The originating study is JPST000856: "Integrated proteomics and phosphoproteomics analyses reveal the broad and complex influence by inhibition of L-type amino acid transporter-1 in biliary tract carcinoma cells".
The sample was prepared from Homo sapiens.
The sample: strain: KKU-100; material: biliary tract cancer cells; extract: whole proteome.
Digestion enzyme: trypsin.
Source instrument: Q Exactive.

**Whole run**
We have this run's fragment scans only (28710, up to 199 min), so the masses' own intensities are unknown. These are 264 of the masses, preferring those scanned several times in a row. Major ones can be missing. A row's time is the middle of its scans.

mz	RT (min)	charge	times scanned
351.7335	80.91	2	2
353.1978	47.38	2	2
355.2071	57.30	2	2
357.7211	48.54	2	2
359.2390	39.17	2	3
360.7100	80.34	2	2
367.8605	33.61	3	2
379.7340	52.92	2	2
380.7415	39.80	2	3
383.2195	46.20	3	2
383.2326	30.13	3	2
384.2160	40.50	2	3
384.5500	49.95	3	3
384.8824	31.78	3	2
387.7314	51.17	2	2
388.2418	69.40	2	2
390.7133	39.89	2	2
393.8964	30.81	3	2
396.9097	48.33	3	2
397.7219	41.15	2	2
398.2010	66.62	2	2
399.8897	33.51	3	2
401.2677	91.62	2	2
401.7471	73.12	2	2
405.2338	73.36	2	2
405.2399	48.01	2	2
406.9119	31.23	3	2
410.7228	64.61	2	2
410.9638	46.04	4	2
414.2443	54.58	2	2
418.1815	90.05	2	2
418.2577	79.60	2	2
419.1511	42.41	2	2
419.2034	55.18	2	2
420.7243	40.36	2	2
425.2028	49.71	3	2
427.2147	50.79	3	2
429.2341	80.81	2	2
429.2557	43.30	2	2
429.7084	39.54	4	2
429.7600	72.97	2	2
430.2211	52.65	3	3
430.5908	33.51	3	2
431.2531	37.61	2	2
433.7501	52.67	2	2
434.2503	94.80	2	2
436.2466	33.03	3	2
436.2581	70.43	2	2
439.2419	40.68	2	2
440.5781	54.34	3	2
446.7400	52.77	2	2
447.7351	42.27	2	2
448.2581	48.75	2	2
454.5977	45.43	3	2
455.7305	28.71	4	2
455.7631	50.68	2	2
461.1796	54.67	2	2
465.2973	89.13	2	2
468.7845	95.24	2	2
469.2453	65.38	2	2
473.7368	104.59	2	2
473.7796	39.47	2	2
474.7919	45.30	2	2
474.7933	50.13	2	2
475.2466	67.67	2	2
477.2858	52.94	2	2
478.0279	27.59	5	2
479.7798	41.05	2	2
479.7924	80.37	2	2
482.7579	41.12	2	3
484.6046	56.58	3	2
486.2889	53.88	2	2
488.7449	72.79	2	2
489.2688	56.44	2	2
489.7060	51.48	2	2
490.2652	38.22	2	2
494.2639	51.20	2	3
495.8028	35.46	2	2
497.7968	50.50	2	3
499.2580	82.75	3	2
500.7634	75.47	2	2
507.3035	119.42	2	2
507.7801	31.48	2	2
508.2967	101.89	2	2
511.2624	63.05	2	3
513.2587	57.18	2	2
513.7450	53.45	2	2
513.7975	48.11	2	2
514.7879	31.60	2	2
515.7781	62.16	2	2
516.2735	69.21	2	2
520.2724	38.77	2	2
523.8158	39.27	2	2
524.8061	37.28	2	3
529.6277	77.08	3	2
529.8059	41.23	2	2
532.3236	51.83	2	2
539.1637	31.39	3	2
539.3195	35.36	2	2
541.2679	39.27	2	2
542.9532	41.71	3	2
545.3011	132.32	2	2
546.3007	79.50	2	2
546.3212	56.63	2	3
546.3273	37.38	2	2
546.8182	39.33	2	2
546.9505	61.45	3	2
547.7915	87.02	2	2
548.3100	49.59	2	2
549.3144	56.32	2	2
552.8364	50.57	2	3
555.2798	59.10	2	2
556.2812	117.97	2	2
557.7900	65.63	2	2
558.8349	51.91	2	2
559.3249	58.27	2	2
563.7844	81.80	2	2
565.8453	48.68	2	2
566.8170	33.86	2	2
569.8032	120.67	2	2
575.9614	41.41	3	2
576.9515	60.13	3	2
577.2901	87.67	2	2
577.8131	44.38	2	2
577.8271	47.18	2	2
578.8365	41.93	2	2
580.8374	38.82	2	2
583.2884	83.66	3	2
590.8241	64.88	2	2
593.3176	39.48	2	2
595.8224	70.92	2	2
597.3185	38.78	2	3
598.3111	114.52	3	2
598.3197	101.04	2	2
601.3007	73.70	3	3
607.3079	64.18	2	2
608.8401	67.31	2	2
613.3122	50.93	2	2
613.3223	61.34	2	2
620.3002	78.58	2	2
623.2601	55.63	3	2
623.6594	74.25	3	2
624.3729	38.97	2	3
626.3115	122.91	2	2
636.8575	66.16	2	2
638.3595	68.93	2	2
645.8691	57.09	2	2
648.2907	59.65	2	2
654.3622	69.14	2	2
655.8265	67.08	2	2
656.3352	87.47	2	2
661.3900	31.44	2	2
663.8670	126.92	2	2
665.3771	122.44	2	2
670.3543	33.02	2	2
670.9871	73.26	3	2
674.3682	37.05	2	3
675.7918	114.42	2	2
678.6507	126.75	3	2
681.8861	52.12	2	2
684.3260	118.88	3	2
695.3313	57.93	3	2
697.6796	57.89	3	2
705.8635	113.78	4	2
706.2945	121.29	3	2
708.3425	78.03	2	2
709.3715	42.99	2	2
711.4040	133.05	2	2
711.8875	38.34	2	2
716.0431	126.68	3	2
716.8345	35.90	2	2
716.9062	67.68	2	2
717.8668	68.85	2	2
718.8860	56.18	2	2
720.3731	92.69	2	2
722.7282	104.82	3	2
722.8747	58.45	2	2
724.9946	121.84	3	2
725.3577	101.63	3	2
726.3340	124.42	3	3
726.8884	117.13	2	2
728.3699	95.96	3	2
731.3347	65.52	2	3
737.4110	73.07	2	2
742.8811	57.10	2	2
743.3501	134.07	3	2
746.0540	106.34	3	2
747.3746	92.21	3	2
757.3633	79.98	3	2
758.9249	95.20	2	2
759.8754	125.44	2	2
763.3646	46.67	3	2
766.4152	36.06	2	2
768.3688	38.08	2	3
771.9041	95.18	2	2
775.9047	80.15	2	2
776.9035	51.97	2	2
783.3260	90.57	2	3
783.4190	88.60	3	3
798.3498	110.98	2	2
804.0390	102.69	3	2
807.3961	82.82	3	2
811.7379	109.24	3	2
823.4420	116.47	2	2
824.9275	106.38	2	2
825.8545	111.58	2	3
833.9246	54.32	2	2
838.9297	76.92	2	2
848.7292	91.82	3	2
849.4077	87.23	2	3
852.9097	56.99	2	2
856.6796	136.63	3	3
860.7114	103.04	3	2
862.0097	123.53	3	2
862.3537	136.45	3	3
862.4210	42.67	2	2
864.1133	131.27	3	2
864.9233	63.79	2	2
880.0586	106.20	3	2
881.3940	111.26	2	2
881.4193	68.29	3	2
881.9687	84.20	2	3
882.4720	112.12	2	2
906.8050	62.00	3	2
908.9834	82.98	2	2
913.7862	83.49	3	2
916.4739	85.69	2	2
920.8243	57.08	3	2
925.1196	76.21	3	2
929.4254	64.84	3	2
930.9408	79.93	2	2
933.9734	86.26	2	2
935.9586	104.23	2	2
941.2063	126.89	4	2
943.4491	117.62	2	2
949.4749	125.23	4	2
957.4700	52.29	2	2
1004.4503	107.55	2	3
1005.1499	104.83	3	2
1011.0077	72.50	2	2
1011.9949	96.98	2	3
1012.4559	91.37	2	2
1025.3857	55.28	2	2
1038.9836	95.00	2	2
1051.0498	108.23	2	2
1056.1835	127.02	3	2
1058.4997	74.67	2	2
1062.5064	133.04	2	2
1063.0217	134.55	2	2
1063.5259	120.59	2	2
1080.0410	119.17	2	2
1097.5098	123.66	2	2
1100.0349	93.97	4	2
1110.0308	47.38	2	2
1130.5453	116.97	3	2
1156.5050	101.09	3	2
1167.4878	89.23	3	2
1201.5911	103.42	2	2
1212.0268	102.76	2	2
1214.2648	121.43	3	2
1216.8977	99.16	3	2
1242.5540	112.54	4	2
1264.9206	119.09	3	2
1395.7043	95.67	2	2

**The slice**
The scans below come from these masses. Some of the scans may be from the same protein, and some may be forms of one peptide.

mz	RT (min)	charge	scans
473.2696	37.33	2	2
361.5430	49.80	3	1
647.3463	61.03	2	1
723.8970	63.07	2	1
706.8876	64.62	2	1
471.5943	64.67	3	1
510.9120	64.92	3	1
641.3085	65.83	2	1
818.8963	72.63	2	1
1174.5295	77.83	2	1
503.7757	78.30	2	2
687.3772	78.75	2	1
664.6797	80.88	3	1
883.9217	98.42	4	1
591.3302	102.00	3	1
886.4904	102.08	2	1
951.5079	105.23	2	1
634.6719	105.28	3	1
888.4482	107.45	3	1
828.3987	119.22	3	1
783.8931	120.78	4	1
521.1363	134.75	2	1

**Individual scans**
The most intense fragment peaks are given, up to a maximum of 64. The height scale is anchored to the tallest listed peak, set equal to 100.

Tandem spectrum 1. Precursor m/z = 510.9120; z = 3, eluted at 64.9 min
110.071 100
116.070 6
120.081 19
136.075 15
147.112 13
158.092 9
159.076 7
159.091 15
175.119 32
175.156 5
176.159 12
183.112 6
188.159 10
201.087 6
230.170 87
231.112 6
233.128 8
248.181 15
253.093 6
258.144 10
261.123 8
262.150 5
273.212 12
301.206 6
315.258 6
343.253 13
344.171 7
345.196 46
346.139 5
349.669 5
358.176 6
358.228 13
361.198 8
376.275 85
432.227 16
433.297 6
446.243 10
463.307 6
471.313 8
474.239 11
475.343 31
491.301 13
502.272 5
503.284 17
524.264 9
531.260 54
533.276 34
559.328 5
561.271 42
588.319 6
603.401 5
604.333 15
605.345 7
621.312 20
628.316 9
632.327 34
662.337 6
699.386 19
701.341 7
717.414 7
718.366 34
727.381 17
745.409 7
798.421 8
Annotation:
y1 +R: 175.119
y2 +W: 361.198
y3 +Y: 524.264
y4 +P: 621.312
y5 +P: 718.366
b1 +[TMT6plex]-N[Deamidated]: 345.196
b2 +S: 432.227
b3 +E: 561.271
b4++ +H: 349.669
y1-NH3: 158.092
y2-NH3: 344.171
y5-NH3: 701.341
a3: 533.276
int PPY: 358.176
immonium H: 110.071
immonium Y: 136.075
immonium W: 159.091
tag ion: 230.170
Suggested sequence: [TMT6plex]-N[Deamidated]SEHDPPYWR, probability 0.99
Source protein: Mannosyl-oligosaccharide glucosidase (MOGS, Q13724)

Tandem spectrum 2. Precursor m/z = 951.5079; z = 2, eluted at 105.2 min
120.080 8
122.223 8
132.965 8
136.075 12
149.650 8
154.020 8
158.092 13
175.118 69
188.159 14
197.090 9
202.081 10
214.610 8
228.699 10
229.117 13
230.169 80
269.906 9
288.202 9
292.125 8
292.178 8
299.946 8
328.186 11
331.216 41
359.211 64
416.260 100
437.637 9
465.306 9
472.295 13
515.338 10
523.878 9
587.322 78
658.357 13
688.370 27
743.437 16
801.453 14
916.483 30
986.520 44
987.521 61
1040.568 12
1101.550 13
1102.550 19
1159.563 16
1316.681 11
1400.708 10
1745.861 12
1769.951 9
Annotation:
y1 +R: 175.118
y3 +LQ: 416.260
y6 +IVD: 743.437
y8 +NE: 986.520
y9 +N[Deamidated]: 1101.550
b1 +[TMT6plex]-E: 359.211
b2 +L: 472.295
b3 +D: 587.322
b4 +T: 688.370
b5 +L: 801.453
b6 +N[Deamidated]: 916.483
b8 +NE: 1159.563
y1-NH3: 158.092
a1: 331.216
int LD: 229.117
int IVD: 328.186
tag ion: 230.169
Suggested sequence: [TMT6plex]-ELDTLN[Deamidated]NEIVDLQR, probability 0.99
Source protein: Epidermal growth factor receptor substrate 15 (EPS15, P42566)

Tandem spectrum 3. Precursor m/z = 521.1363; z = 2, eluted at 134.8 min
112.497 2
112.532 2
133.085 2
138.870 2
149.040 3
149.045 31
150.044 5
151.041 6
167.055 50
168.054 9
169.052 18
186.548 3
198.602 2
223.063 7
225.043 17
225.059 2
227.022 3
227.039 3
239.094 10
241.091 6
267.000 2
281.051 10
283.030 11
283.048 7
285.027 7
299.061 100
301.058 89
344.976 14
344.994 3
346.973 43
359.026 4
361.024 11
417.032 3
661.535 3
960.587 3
Annotation: no ion series assigned
Suggested sequence: none found

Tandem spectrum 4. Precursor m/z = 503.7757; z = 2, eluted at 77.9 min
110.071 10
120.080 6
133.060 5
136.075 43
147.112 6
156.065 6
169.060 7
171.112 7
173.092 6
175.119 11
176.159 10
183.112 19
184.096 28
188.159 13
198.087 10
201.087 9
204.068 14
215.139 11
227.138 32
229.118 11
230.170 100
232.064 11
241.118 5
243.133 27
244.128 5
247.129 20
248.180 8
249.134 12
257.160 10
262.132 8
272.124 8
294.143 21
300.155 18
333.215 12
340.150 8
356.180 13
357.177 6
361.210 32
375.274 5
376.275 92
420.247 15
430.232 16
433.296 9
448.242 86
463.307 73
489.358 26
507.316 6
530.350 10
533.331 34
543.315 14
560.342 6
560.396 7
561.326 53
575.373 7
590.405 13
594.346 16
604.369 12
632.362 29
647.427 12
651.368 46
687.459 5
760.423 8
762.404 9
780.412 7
Annotation:
y1 +K[TMT6plex]: 376.275
y2 +S: 463.307
y3 +M: 594.346
y4 +G: 651.368
y5 +E: 780.412
b2 +[Acetyl]-AL: 227.138
b3 +E: 356.180
y5-H2O: 762.404
int LEG: 300.155
tag ion: 230.170
Suggested sequence: [Acetyl]-ALEGMSK[TMT6plex], probability 0.99
Source protein: RNA-binding protein 34 (RBM34, P42696)

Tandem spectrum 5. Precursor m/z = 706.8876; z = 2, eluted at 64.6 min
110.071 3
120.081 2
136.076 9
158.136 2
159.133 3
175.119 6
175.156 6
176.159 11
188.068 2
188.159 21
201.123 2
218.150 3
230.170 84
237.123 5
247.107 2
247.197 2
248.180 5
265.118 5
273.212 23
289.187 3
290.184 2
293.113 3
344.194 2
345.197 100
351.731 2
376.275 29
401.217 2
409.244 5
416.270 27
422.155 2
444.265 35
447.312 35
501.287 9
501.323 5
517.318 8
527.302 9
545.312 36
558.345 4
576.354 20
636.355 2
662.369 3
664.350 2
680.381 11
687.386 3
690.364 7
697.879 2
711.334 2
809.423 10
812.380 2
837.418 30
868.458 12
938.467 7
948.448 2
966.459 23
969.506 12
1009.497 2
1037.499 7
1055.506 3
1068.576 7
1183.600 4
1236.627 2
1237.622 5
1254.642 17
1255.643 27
Annotation:
y1 +K[TMT6plex]: 376.275
y2 +A: 447.312
y3 +E: 576.354
y5 +YE: 868.458
y6 +T: 969.506
y7 +V: 1068.576
b1 +[TMT6plex]-D: 345.197
b2 +V: 444.265
b3 +T: 545.312
b5 +YE: 837.418
b6 +E: 966.459
b7 +A: 1037.499
y3-H2O: 558.345
y4-H2O: 687.386
y4-H2O++: 344.194
b3-H2O: 527.302
b4-H2O: 690.364
b6-H2O: 948.448
a2: 416.270
a3: 517.318
a5: 809.423
a6: 938.467
a7: 1009.497
parent-H2O++: 697.879
int VT: 201.123
int TY-CO: 237.123
int TY-H2O: 247.107
int TY: 265.118
int YE: 293.113
int YEE: 422.155
immonium Y: 136.076
tag ion: 230.170
Suggested sequence: [TMT6plex]-DVTYEEAK[TMT6plex], probability 0.99
Source protein: Ras-related protein Rab-14 (RAB14, P61106)

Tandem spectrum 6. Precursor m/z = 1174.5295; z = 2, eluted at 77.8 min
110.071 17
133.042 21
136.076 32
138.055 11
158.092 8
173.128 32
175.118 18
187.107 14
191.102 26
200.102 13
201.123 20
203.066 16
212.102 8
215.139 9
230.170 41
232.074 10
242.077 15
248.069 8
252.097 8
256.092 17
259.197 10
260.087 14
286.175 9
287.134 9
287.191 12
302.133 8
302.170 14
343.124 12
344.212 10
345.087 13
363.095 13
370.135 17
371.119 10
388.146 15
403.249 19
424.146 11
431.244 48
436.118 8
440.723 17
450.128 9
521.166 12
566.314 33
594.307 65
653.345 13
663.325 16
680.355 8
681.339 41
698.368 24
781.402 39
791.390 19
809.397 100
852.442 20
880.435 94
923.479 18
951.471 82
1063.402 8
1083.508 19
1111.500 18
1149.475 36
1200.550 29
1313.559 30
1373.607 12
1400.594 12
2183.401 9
Annotation:
y2 +TA: 191.102
b1 +[TMT6plex]-G: 287.191
b2 +G: 344.212
b3 +S: 431.244
b4 +Y: 594.307
b5 +S: 681.339
b6 +Q: 809.397
b7 +A: 880.435
b8 +A: 951.471
b9 +C[Carbamidomethyl]: 1111.500
b11 +SD: 1313.559
b12 +S: 1400.594
y3-H2O: 286.175
b5-H2O: 663.325
b6-H2O: 791.390
a1: 259.197
a3: 403.249
a4: 566.314
a5: 653.345
a6: 781.402
a7: 852.442
a8: 923.479
a9: 1083.508
int SL-CO: 173.128
int VS: 187.107
int QA: 200.102
int SL: 201.123
int SD: 203.066
int LT: 215.139
int AC[Carbamidomethyl]: 232.074
int GSD-H2O: 242.077
int C[Carbamidomethyl]S: 248.069
int GSD: 260.087
int SQA: 287.134
int SDV: 302.133
int SLT: 302.170
int C[Carbamidomethyl]SD-H2O: 345.087
int C[Carbamidomethyl]SD: 363.095
int QGSD: 388.146
int C[Carbamidomethyl]SDS: 450.128
immonium C(cam): 133.042
immonium Y: 136.076
tag ion: 230.170
Suggested sequence: [TMT6plex]-GGSYSQAAC[Carbamidomethyl]SDSAQGSDVSLTA, probability 0.99
Source protein: HLA class I histocompatibility antigen, B alpha chain (HLA-B, P01889)

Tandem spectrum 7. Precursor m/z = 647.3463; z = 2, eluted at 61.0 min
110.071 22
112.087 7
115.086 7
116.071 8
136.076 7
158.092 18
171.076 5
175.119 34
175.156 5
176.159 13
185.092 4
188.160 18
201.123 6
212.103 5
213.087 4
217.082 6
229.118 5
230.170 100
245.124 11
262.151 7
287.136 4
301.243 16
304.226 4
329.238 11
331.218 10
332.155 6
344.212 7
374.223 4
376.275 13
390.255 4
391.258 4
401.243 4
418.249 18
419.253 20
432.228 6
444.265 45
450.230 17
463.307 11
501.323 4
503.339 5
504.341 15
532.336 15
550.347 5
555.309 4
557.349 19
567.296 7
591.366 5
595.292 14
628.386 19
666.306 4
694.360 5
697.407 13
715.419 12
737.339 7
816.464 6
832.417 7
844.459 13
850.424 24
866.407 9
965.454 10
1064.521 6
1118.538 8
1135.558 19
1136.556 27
Annotation:
y1 +R: 175.119
y2 +S: 262.151
y4 +TS: 450.230
y6 +SE: 666.306
y7 +A: 737.339
y8 +L: 850.424
y9 +D: 965.454
b1 +[TMT6plex]-V: 329.238
b2 +D: 444.265
b3 +L: 557.349
b4 +A: 628.386
b5 +S: 715.419
b6 +E: 844.459
y1-NH3: 158.092
y2-NH3: 245.124
y3-NH3: 332.155
y8-H2O: 832.417
b5-H2O: 697.407
a1: 301.243
a6: 816.464
immonium R-NH3: 112.087
tag ion: 230.170
Suggested sequence: [TMT6plex]-VDLASETSSR, probability 0.99
Source protein: RNA-binding protein 34 (RBM34, P42696)

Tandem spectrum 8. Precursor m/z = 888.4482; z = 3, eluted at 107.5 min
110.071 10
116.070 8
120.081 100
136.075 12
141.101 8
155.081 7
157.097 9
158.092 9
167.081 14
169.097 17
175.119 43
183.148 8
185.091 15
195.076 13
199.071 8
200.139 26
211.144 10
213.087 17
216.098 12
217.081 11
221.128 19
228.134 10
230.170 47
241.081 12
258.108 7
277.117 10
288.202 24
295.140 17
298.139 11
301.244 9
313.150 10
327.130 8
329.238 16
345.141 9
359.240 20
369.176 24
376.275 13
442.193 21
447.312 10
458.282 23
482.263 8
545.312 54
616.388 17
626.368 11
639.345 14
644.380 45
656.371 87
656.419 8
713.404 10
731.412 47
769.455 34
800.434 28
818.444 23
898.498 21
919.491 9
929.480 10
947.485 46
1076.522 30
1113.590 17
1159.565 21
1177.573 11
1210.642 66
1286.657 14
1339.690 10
Annotation:
y1 +R: 175.119
y2 +L: 288.202
y3 +A: 359.240
y6 +PAE: 656.371
y7 +L: 769.455
y8 +E: 898.498
y10 +SQ: 1113.590
y11 +P: 1210.642
y12 +E: 1339.690
b1 +[TMT6plex]-V: 329.238
b2 +E: 458.282
b3 +S: 545.312
b4 +V: 644.380
b5 +S: 731.412
b6 +S: 818.444
b7 +E: 947.485
b8 +E: 1076.522
b9 +T: 1177.573
y1-NH3: 158.092
y6-NH3: 639.345
b4-H2O: 626.368
b5-H2O: 713.404
b6-H2O: 800.434
b7-H2O: 929.480
b9-H2O: 1159.565
a1: 301.244
a4: 616.388
a7: 919.491
int PA-CO: 141.101
int PS-CO: 157.097
int PS-H2O: 167.081
int PA: 169.097
int LP-CO: 183.148
int PS: 185.091
int ES-H2O: 199.071
int LP: 211.144
int SQ: 216.098
int ES: 217.081
int QE: 258.108
int FE: 277.117
int PSQ-H2O: 295.140
int PAE: 298.139
int PSQ: 313.150
int SQE-H2O: 327.130
int SQE: 345.141
int PAEA: 369.176
int EPSQ: 442.193
int PAEAL: 482.263
immonium F: 120.081
tag ion: 230.170
Suggested sequence: [TMT6plex]-VESVSSEETFEPSQELPAEALR, probability 0.99
Source protein: Glycogenin-2 (GYG2, O15488)

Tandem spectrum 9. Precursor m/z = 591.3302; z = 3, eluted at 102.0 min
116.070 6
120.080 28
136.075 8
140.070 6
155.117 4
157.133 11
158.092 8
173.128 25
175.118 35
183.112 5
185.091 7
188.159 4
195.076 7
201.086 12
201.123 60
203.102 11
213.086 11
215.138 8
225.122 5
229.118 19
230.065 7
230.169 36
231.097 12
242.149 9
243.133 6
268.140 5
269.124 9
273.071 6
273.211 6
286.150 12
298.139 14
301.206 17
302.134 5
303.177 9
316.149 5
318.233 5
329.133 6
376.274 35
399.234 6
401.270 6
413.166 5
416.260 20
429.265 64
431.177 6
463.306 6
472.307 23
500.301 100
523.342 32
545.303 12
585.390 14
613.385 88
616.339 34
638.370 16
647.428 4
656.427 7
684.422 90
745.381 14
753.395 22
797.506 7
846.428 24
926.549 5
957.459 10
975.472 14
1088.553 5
Annotation:
y1 +R: 175.118
y2 +Q: 303.177
y3 +L: 416.260
y4 +E: 545.303
y5 +A: 616.339
y6 +E: 745.381
y7 +T: 846.428
y8 +E: 975.472
y9 +I: 1088.553
b1 +[TMT6plex]-A: 301.206
b2 +Q: 429.265
b3 +A: 500.301
b4 +L: 613.385
b5 +A: 684.422
b6 +I: 797.506
b7 +E: 926.549
y1-NH3: 158.092
y2-NH3: 286.150
y3-NH3: 399.234
y8-H2O: 957.459
a1: 273.211
a2: 401.270
a3: 472.307
a4: 585.390
a5: 656.427
int EA: 201.086
int ET-CO: 203.102
int ET-H2O: 213.086
int IE-CO: 215.138
int IE-H2O: 225.122
int ET: 231.097
int LQ: 242.149
int IE: 243.133
int TEA: 302.134
int ETEA: 431.177
tag ion: 230.169
Suggested sequence: [TMT6plex]-AQALAIETEAELQR, probability 0.99
Source protein: Major vault protein (MVP, Q14764)

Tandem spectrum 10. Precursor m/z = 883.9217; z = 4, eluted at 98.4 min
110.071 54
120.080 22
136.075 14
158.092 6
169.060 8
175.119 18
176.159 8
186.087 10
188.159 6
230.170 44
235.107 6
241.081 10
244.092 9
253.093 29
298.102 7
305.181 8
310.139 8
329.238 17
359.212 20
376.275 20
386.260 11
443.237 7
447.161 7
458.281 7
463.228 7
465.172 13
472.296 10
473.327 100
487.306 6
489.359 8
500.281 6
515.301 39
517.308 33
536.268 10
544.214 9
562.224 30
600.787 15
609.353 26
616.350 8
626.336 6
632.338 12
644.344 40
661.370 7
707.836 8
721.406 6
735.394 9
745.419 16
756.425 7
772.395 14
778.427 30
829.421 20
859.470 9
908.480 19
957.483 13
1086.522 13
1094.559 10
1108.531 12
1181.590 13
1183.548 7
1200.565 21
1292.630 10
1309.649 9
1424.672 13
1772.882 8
Annotation:
y1 +R: 175.119
y4 +QTL: 517.308
y5 +D: 632.338
y6 +L: 745.419
y7 +Y: 908.480
y8 +W: 1094.559
y9 +S: 1181.590
y10 +Q: 1309.649
y11 +D: 1424.672
b1 +[TMT6plex]-V: 329.238
b2 +G: 386.260
b3 +E: 515.301
b4 +E: 644.344
b5 +Q: 772.395
b6 +G: 829.421
b7 +Q: 957.483
b8 +E: 1086.522
b9 +N: 1200.565
y1-NH3: 158.092
y4-NH3: 500.281
y10-NH3: 1292.630
b4-H2O: 626.336
b9-NH3: 1183.548
a3: 487.306
a4: 616.350
int QG: 186.087
int EN: 244.092
int DH: 253.093
int PPD: 310.139
int HDPI: 463.228
int PDHD: 465.172
int PPDHD: 562.224
immonium H: 110.071
immonium Y: 136.075
tag ion: 230.170
Suggested sequence: [TMT6plex]-VGEEQGQENPPDHDPIHDQSWYLDQTLR, probability 0.99
Source protein: Lysine-specific demethylase 3B (KDM3B, Q7LBC6)

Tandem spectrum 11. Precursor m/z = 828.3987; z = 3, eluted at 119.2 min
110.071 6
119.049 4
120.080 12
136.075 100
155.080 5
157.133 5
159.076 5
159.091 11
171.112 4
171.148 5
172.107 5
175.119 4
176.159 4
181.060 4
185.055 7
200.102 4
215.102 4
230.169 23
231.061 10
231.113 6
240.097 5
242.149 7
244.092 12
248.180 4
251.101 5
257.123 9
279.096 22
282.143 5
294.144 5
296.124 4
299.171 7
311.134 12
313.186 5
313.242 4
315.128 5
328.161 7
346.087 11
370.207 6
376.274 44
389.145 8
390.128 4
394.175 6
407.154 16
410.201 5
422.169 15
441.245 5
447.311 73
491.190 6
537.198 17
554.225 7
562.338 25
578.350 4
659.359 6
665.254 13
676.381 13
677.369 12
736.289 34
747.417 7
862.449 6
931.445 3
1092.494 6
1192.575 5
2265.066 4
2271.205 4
Annotation: no ion series assigned
Suggested sequence: no reliable match

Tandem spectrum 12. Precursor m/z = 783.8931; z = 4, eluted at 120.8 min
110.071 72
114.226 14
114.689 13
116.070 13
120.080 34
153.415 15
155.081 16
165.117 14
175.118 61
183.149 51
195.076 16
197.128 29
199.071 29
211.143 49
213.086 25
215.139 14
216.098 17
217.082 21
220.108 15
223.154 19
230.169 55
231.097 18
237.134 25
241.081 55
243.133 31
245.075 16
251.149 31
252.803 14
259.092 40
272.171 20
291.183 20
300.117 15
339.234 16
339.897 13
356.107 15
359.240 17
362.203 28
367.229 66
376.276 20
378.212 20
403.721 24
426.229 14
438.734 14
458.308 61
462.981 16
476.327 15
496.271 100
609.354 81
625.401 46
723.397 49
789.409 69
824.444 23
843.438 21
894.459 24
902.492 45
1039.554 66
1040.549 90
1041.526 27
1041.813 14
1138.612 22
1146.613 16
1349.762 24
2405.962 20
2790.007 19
Annotation:
y1 +R: 175.118
y3 +IA: 359.240
y4 +V: 458.308
y7 +SED: 789.409
y8 +L: 902.492
y9 +H: 1039.554
y10 +V: 1138.612
b1 +[TMT6plex]-H: 367.229
b2 +E: 496.271
b3 +L: 609.354
b4 +N: 723.397
b4++: 362.203
b5 +T: 824.444
b5-H2O++: 403.721
a1: 339.234
int PL-CO: 183.149
int SE-H2O: 199.071
int PL: 211.143
int DP: 213.086
int EL-CO: 215.139
int NT: 216.098
int SE: 217.082
int HL-CO: 223.154
int EE-CO: 231.097
int VH: 237.134
int EE-H2O: 241.081
int EL: 243.133
int ED: 245.075
int HL: 251.149
int EE: 259.092
immonium H: 110.071
tag ion: 230.169
Suggested sequence: [TMT6plex]-HELNTSEIEEEEDPLVHLSEDVIAR, probability 0.99
Source protein: E3 ubiquitin-protein ligase UBR2 (UBR2, Q8IWV8)

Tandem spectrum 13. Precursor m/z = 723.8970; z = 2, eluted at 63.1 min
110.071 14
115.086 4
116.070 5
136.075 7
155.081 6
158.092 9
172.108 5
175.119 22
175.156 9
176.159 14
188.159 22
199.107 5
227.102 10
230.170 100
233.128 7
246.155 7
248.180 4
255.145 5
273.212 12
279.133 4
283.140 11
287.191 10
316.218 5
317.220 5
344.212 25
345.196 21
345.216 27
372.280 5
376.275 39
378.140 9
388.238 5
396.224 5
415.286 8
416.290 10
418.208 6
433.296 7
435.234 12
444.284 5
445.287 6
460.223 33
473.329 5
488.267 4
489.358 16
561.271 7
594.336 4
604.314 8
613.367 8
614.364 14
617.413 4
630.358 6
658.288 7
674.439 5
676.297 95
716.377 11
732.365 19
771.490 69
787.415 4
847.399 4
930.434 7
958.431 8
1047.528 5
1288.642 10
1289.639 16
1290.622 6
Annotation:
y1 +K[TMT6plex]: 376.275
y2 +L: 489.358
y3 +Q: 617.413
y4 +G: 674.439
y5 +P: 771.490
b1 +[TMT6plex]-D: 345.196
b2 +D: 460.223
b3 +T: 561.271
b4 +D: 676.297
b7 +PGQ: 958.431
b4-H2O: 658.288
a7: 930.434
int PGQ: 283.140
int PGQL: 396.224
tag ion: 230.170
Suggested sequence: [TMT6plex]-DDTDPGQLK[TMT6plex], probability 0.99
Source protein: Origin recognition complex subunit 5 (ORC5, O43913)
Probably mixed in: [TMT6plex]-GSNLDAPEPYR, charge 2, m/z 724.37; its peaks: y1 175.119, y3 435.234, b3 488.267, b5 716.377, y6 732.365, b6 787.415

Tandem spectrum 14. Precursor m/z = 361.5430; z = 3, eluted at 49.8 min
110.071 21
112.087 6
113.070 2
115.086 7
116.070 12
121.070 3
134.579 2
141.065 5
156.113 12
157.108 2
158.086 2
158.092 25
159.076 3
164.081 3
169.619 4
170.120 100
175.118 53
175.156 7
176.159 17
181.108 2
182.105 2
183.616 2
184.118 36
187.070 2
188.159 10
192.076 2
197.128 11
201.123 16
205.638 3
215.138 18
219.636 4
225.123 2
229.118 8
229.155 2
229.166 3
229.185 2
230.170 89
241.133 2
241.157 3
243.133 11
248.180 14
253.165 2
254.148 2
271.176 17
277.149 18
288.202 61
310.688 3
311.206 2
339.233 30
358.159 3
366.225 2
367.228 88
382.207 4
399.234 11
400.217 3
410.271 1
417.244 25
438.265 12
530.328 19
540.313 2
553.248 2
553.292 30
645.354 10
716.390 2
Annotation:
y1 +R: 175.118
y2 +I: 288.202
y3 +E: 417.244
y4 +L: 530.328
y5 +D: 645.354
y6 +A: 716.390
b1 +[TMT6plex]-H: 367.228
b1++: 184.118
b2 +A: 438.265
b2++: 219.636
b3 +D: 553.292
b3++: 277.149
y1-H2O: 157.108
y1-NH3: 158.092
y2-NH3: 271.176
y3-H2O: 399.234
y3-NH3: 400.217
a1: 339.233
a2: 410.271
int AD-CO: 159.076
int AD: 187.070
int DL-CO: 201.123
int LE-CO: 215.138
int LE-H2O: 225.123
int DL: 229.118
int LE: 243.133
int DLE: 358.159
immonium H: 110.071
immonium R-NH3: 112.087
tag ion: 230.170
Suggested sequence: [TMT6plex]-HADLEIR, probability 0.99
Source protein: Major vault protein (MVP, Q14764)

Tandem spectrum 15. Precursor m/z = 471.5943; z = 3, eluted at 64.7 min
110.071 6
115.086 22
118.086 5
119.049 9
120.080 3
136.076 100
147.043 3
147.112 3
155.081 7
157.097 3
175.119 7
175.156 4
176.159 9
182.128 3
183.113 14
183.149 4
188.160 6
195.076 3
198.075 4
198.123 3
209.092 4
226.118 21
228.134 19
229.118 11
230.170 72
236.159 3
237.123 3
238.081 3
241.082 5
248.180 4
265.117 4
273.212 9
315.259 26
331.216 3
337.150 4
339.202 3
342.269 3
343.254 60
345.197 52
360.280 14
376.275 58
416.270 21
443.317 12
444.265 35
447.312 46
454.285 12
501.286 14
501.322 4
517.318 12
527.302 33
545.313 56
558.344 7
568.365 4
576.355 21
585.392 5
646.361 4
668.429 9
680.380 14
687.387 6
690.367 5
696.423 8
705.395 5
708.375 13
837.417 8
The same neutral mass as scan 5, at another charge and at about the same time. The peaks in common include that scan's b1, b2, b3, b5, y1, y2 and y3.
Annotation:
y1 +K[TMT6plex]: 376.275
y2 +A: 447.312
y3 +E: 576.355
y4 +E: 705.395
b1 +[TMT6plex]-D: 345.197
b2 +V: 444.265
b3 +T: 545.313
b4 +Y: 708.375
b5 +E: 837.417
y3-H2O: 558.344
y4-H2O: 687.387
b3-H2O: 527.302
b4-H2O: 690.367
a2: 416.270
a3: 517.318
a4: 680.380
int TY-CO: 237.123
int TY: 265.117
immonium Y: 136.076
tag ion: 230.170
Suggested sequence: [TMT6plex]-DVTYEEAK[TMT6plex], probability 0.99
Source protein: Ras-related protein Rab-14 (RAB14, P61106)

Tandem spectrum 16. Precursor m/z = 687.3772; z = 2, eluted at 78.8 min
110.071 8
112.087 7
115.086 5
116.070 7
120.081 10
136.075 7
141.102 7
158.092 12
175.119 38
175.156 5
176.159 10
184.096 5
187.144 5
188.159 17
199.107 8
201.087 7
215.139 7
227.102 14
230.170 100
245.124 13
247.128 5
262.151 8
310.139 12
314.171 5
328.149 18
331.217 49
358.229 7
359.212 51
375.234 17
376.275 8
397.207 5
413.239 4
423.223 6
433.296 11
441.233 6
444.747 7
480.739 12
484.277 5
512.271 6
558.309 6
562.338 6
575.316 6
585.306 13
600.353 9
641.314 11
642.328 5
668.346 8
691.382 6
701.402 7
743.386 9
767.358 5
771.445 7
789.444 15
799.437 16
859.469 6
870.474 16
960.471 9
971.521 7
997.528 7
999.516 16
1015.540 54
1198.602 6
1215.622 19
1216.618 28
Annotation:
y1 +R: 175.119
y2 +S: 262.151
y3 +I: 375.234
y5 +AE: 575.316
y7 +TL: 789.444
y9 +PE: 1015.540
b1 +[TMT6plex]-E: 359.212
b3 +PE: 585.306
b5 +TL: 799.437
b6 +A: 870.474
b7 +E: 999.516
y1-NH3: 158.092
y2-NH3: 245.124
y9-H2O: 997.528
b4-H2O: 668.346
a1: 331.217
a5: 771.445
a7: 971.521
int TL-CO: 187.144
int PE-CO: 199.107
int AE: 201.087
int TL: 215.139
int PE: 227.102
int PET-H2O: 310.139
int LAE: 314.171
int PET: 328.149
int PETL: 441.233
int PETLA: 512.271
int PETLAE: 641.314
immonium R-NH3: 112.087
tag ion: 230.170
Suggested sequence: [TMT6plex]-EPETLAEISR, probability 0.99
Source protein: FHF complex subunit HOOK interacting protein 2A (FHIP2A, Q5W0V3)

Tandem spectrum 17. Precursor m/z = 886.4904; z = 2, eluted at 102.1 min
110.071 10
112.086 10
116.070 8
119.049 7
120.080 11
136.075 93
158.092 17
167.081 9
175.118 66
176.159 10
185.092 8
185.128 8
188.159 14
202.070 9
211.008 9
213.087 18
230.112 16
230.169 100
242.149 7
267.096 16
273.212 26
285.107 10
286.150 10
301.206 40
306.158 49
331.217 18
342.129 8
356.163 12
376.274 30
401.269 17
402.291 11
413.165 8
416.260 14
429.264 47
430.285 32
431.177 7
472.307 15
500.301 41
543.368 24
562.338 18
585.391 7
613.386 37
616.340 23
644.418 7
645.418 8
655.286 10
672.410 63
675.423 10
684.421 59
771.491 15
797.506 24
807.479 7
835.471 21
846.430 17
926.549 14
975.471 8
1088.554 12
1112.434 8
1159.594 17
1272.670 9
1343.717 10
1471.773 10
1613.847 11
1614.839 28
Same neutral mass as scan 9, in a different charge state and at about the same time. Recurring here: scan 9's b6, b7, y1, y3, y5, y7, y8 and y9.
Annotation:
y1 +R: 175.118
y3 +LQ: 416.260
y5 +AE: 616.340
y7 +TE: 846.430
y8 +E: 975.471
y9 +I: 1088.554
y10 +A: 1159.594
y11 +L: 1272.670
y12 +A: 1343.717
y13 +Q: 1471.773
b1 +[TMT6plex]-A: 301.206
b2 +Q: 429.264
b3 +A: 500.301
b4 +L: 613.386
b5 +A: 684.421
b6 +I: 797.506
b7 +E: 926.549
y1-NH3: 158.092
y2-NH3: 286.150
a1: 273.212
a2: 401.269
a3: 472.307
a4: 585.391
int AL: 185.128
int LQ: 242.149
int ETEA: 431.177
immonium R-NH3: 112.086
tag ion: 230.169
Suggested sequence: [TMT6plex]-AQALAIETEAELQR, probability 0.99
Source protein: Major vault protein (MVP, Q14764)
Probably mixed in: [TMT6plex]-TVIEYYSASNGEPDEDAYDMR, charge 3, m/z 885.40; its peaks: y2 306.158, b2 430.285, b3 543.368, y5 655.286, b4 672.410, b5 835.471

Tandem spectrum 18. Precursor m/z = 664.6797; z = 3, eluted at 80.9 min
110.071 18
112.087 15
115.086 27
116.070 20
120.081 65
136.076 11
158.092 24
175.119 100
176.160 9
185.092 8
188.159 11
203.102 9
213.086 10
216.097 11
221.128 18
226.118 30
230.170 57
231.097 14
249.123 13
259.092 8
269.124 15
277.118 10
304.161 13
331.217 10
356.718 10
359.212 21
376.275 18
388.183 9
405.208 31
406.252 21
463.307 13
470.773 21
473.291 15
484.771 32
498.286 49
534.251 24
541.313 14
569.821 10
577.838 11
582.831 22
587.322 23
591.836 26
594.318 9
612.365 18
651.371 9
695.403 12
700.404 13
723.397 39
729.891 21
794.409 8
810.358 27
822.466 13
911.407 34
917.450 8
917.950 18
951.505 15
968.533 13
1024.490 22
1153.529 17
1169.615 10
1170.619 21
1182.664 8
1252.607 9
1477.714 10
Annotation:
y1 +R: 175.119
y2 +E: 304.161
y3 +T: 405.208
y4 +E: 534.251
y6 +FE: 810.358
y7 +T: 911.407
y8 +L: 1024.490
y9 +E: 1153.529
y10 +V: 1252.607
y12 +PQ: 1477.714
b1 +[TMT6plex]-E: 359.212
b3 +RP: 612.365
b6 +QVE: 968.533
b6++: 484.771
b7++ +L: 541.313
b8 +T: 1182.664
b8++: 591.836
b10++ +FE: 729.891
b11++ +E: 794.409
y1-NH3: 158.092
y3-NH3: 388.183
b2-NH3: 498.286
b4-NH3: 723.397
b5-NH3: 822.466
b6-NH3: 951.505
b8-H2O++: 582.831
a1: 331.217
int ET-CO: 203.102
int ET-H2O: 213.086
int TF-CO: 221.128
int PQ: 226.118
int ET: 231.097
int TF: 249.123
int EE: 259.092
int FE: 277.118
immonium R-NH3: 112.087
immonium F: 120.081
tag ion: 230.170
Suggested sequence: [TMT6plex]-ERPQVELTFEETER, probability 0.99
Source protein: Large ribosomal subunit protein mL40 (MRPL40, Q9NQ50)

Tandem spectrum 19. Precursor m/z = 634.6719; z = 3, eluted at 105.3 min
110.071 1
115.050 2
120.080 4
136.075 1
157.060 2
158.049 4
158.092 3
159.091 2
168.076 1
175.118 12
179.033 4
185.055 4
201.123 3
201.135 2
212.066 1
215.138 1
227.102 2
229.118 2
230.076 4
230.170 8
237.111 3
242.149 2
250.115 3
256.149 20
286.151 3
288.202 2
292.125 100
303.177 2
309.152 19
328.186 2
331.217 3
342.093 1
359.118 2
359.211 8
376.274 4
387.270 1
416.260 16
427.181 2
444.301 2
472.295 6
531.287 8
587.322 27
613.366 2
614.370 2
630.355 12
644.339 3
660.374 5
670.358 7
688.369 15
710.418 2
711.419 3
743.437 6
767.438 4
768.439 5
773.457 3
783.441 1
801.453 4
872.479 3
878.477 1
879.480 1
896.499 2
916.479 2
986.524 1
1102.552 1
Same neutral mass as scan 2, at another charge and at about the same time. The peaks in common include scan 2's b3, b4, b5, b6, y1, y3, y6 and y8.
Annotation:
y1 +R: 175.118
y2 +Q: 303.177
y3 +L: 416.260
y4 +D: 531.287
y5 +V: 630.355
y6 +I: 743.437
y7 +E: 872.479
y8 +N: 986.524
b1 +[TMT6plex]-E: 359.211
b2 +L: 472.295
b3 +D: 587.322
b4 +T: 688.369
b5 +L: 801.453
b6 +N[Deamidated]: 916.479
y1-NH3: 158.092
y2-NH3: 286.151
b4-H2O: 670.358
b5-H2O: 783.441
a1: 331.217
a2: 444.301
a4: 660.374
a5: 773.457
int IVD: 328.186
int N[Deamidated]NE: 359.118
tag ion: 230.170
Suggested sequence: [TMT6plex]-ELDTLN[Deamidated]NEIVDLQR, probability 0.98
Source protein: Epidermal growth factor receptor substrate 15 (EPS15, P42566)

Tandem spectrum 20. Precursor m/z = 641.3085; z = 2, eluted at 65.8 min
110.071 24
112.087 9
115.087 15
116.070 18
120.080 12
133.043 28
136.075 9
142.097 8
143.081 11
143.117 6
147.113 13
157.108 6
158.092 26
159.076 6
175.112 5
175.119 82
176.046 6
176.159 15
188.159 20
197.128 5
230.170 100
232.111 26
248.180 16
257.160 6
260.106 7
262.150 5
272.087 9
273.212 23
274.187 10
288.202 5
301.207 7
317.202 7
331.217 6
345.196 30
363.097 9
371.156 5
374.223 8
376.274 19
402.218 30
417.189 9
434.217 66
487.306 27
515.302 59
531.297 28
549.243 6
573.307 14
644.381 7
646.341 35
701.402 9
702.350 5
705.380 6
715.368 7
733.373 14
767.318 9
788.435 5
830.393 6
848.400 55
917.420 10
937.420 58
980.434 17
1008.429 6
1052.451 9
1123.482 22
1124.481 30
Annotation:
y1 +R: 175.119
y2 +V: 274.187
y3 +C[Carbamidomethyl]: 434.217
y4 +D: 549.243
y6 +MS: 767.318
y8 +GL: 937.420
b1 +[TMT6plex]-D: 345.196
b2 +G: 402.218
b3 +L: 515.302
b4 +M: 646.341
b5 +S: 733.373
b6 +D: 848.400
b7 +C[Carbamidomethyl]: 1008.429
y1-H2O: 157.108
y1-NH3: 158.092
y2-NH3: 257.160
y3-NH3: 417.189
b5-H2O: 715.368
b6-H2O: 830.393
a1: 317.202
a2: 374.223
a3: 487.306
a5: 705.380
a7: 980.434
int C[Carbamidomethyl]V-CO: 232.111
int C[Carbamidomethyl]V: 260.106
int SDC[Carbamidomethyl]: 363.097
immonium R-NH3: 112.087
immonium C(cam): 133.043
tag ion: 230.170
Suggested sequence: [TMT6plex]-DGLMSDC[Carbamidomethyl]VR, probability 0.99
Source protein: Torsin-3A (TOR3A, Q9H497)

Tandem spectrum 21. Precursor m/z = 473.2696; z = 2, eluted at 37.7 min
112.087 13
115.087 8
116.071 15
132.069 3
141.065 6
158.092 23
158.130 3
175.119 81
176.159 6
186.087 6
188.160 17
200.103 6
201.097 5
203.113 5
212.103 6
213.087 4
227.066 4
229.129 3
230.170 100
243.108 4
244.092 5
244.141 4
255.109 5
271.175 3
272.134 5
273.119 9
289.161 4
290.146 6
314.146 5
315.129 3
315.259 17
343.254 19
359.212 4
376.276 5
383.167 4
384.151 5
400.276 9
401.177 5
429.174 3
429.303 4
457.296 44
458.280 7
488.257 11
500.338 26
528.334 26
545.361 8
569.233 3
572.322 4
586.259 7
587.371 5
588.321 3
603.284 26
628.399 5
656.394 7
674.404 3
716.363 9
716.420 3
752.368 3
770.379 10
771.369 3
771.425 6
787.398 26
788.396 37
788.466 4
Annotation:
y1 +R: 175.119
y2 +N[Deamidated]: 290.146
y6: 603.284
b1 +[TMT6plex]-I: 343.254
b2 +G: 400.276
b3 +G: 457.296
b4 +A: 528.334
b5 +Q: 656.394
b6 +N[Deamidated]: 771.425
y1-NH3: 158.092
y2-H2O: 272.134
y2-NH3: 273.119
y3-NH3: 401.177
y6-NH3: 586.259
a1: 315.259
a3: 429.303
a4: 500.338
a5: 628.399
int GGA: 186.087
int GGAQ: 314.146
int AQN[Deamidated]: 315.129
immonium R-NH3: 112.087
tag ion: 230.170
Suggested sequence: [TMT6plex]-IGGAQN[Deamidated]R, probability 0.99
Source protein: Macrophage migration inhibitory factor (MIF, P14174)

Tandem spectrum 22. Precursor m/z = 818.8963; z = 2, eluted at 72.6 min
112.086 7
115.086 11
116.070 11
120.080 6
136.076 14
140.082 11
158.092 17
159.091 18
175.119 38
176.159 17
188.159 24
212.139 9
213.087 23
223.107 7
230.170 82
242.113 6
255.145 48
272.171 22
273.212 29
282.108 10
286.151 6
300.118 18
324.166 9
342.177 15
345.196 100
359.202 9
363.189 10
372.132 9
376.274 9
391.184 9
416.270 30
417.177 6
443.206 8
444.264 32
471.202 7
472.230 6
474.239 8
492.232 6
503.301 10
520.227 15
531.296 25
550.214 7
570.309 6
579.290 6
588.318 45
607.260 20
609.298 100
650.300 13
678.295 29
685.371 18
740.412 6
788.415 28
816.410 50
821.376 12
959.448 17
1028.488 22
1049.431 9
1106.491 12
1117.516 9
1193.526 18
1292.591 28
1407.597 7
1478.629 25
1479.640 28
Annotation:
y1 +R: 175.119
y2 +P: 272.171
y3 +S: 359.202
y5 +SY: 609.298
y7 +PD: 821.376
y10 +GPM: 1106.491
y11 +S: 1193.526
y12 +V: 1292.591
b1 +[TMT6plex]-D: 345.196
b2 +V: 444.264
b3 +S: 531.296
b4 +G: 588.318
b5 +P: 685.371
b6 +M: 816.410
b8 +PD: 1028.488
y1-NH3: 158.092
y2-NH3: 255.145
y3-NH3: 342.177
b4-H2O: 570.309
a2: 416.270
a3: 503.301
a6: 788.415
int PD: 213.087
int SGP: 242.113
int PDS-H2O: 282.108
int PDS: 300.118
int PDSYS: 550.214
immonium R-NH3: 112.086
immonium Y: 136.076
tag ion: 230.170
Suggested sequence: [TMT6plex]-DVSGPMPDSYSPR, probability 0.99
Source protein: Valine--tRNA ligase (VARS1, P26640)

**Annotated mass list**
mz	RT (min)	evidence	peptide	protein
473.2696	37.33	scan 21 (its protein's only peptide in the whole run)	[TMT6plex]-IGGAQN[Deamidated]R	MIF (rests on one peptide)
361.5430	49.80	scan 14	[TMT6plex]-HADLEIR	MVP
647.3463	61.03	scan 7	[TMT6plex]-VDLASETSSR	RBM34
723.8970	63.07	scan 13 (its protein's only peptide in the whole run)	[TMT6plex]-DDTDPGQLK[TMT6plex]	ORC5 (rests on one peptide)
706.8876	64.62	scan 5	[TMT6plex]-DVTYEEAK[TMT6plex]	RAB14
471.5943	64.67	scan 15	[TMT6plex]-DVTYEEAK[TMT6plex]	RAB14
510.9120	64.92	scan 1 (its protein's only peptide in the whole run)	[TMT6plex]-N[Deamidated]SEHDPPYWR	MOGS (rests on one peptide)
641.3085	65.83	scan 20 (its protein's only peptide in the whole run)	[TMT6plex]-DGLMSDC[Carbamidomethyl]VR	TOR3A (rests on one peptide)
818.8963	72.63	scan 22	[TMT6plex]-DVSGPMPDSYSPR	VARS1
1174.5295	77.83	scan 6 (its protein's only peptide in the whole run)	[TMT6plex]-GGSYSQAAC[Carbamidomethyl]SDSAQGSDVSLTA	HLA-B (rests on one peptide)
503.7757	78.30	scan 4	[Acetyl]-ALEGMSK[TMT6plex]	RBM34
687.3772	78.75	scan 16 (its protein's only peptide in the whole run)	[TMT6plex]-EPETLAEISR	FHIP2A (rests on one peptide)
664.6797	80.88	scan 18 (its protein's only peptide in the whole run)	[TMT6plex]-ERPQVELTFEETER	MRPL40 (rests on one peptide)
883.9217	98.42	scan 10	[TMT6plex]-VGEEQGQENPPDHDPIHDQSWYLDQTLR	KDM3B
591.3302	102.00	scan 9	[TMT6plex]-AQALAIETEAELQR	MVP
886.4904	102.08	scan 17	[TMT6plex]-AQALAIETEAELQR	MVP
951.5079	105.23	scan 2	[TMT6plex]-ELDTLN[Deamidated]NEIVDLQR	EPS15
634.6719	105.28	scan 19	[TMT6plex]-ELDTLN[Deamidated]NEIVDLQR	EPS15
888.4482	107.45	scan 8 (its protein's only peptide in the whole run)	[TMT6plex]-VESVSSEETFEPSQELPAEALR	GYG2 (rests on one peptide)
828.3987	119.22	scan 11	not assigned	-
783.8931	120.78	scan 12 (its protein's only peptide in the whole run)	[TMT6plex]-HELNTSEIEEEEDPLVHLSEDVIAR	UBR2 (rests on one peptide)
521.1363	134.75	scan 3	not assigned	-

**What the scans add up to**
- Scans 4 and 7: 2 peptides of RNA-binding protein 34 (RBM34, P42696). These scans cover residues 2-8 and 275-284 of its 430 residues.
- Scans 9, 14 and 17: 2 peptides of Major vault protein (MVP, Q14764). These scans cover residues 85-91 and 748-761 of its 893 residues.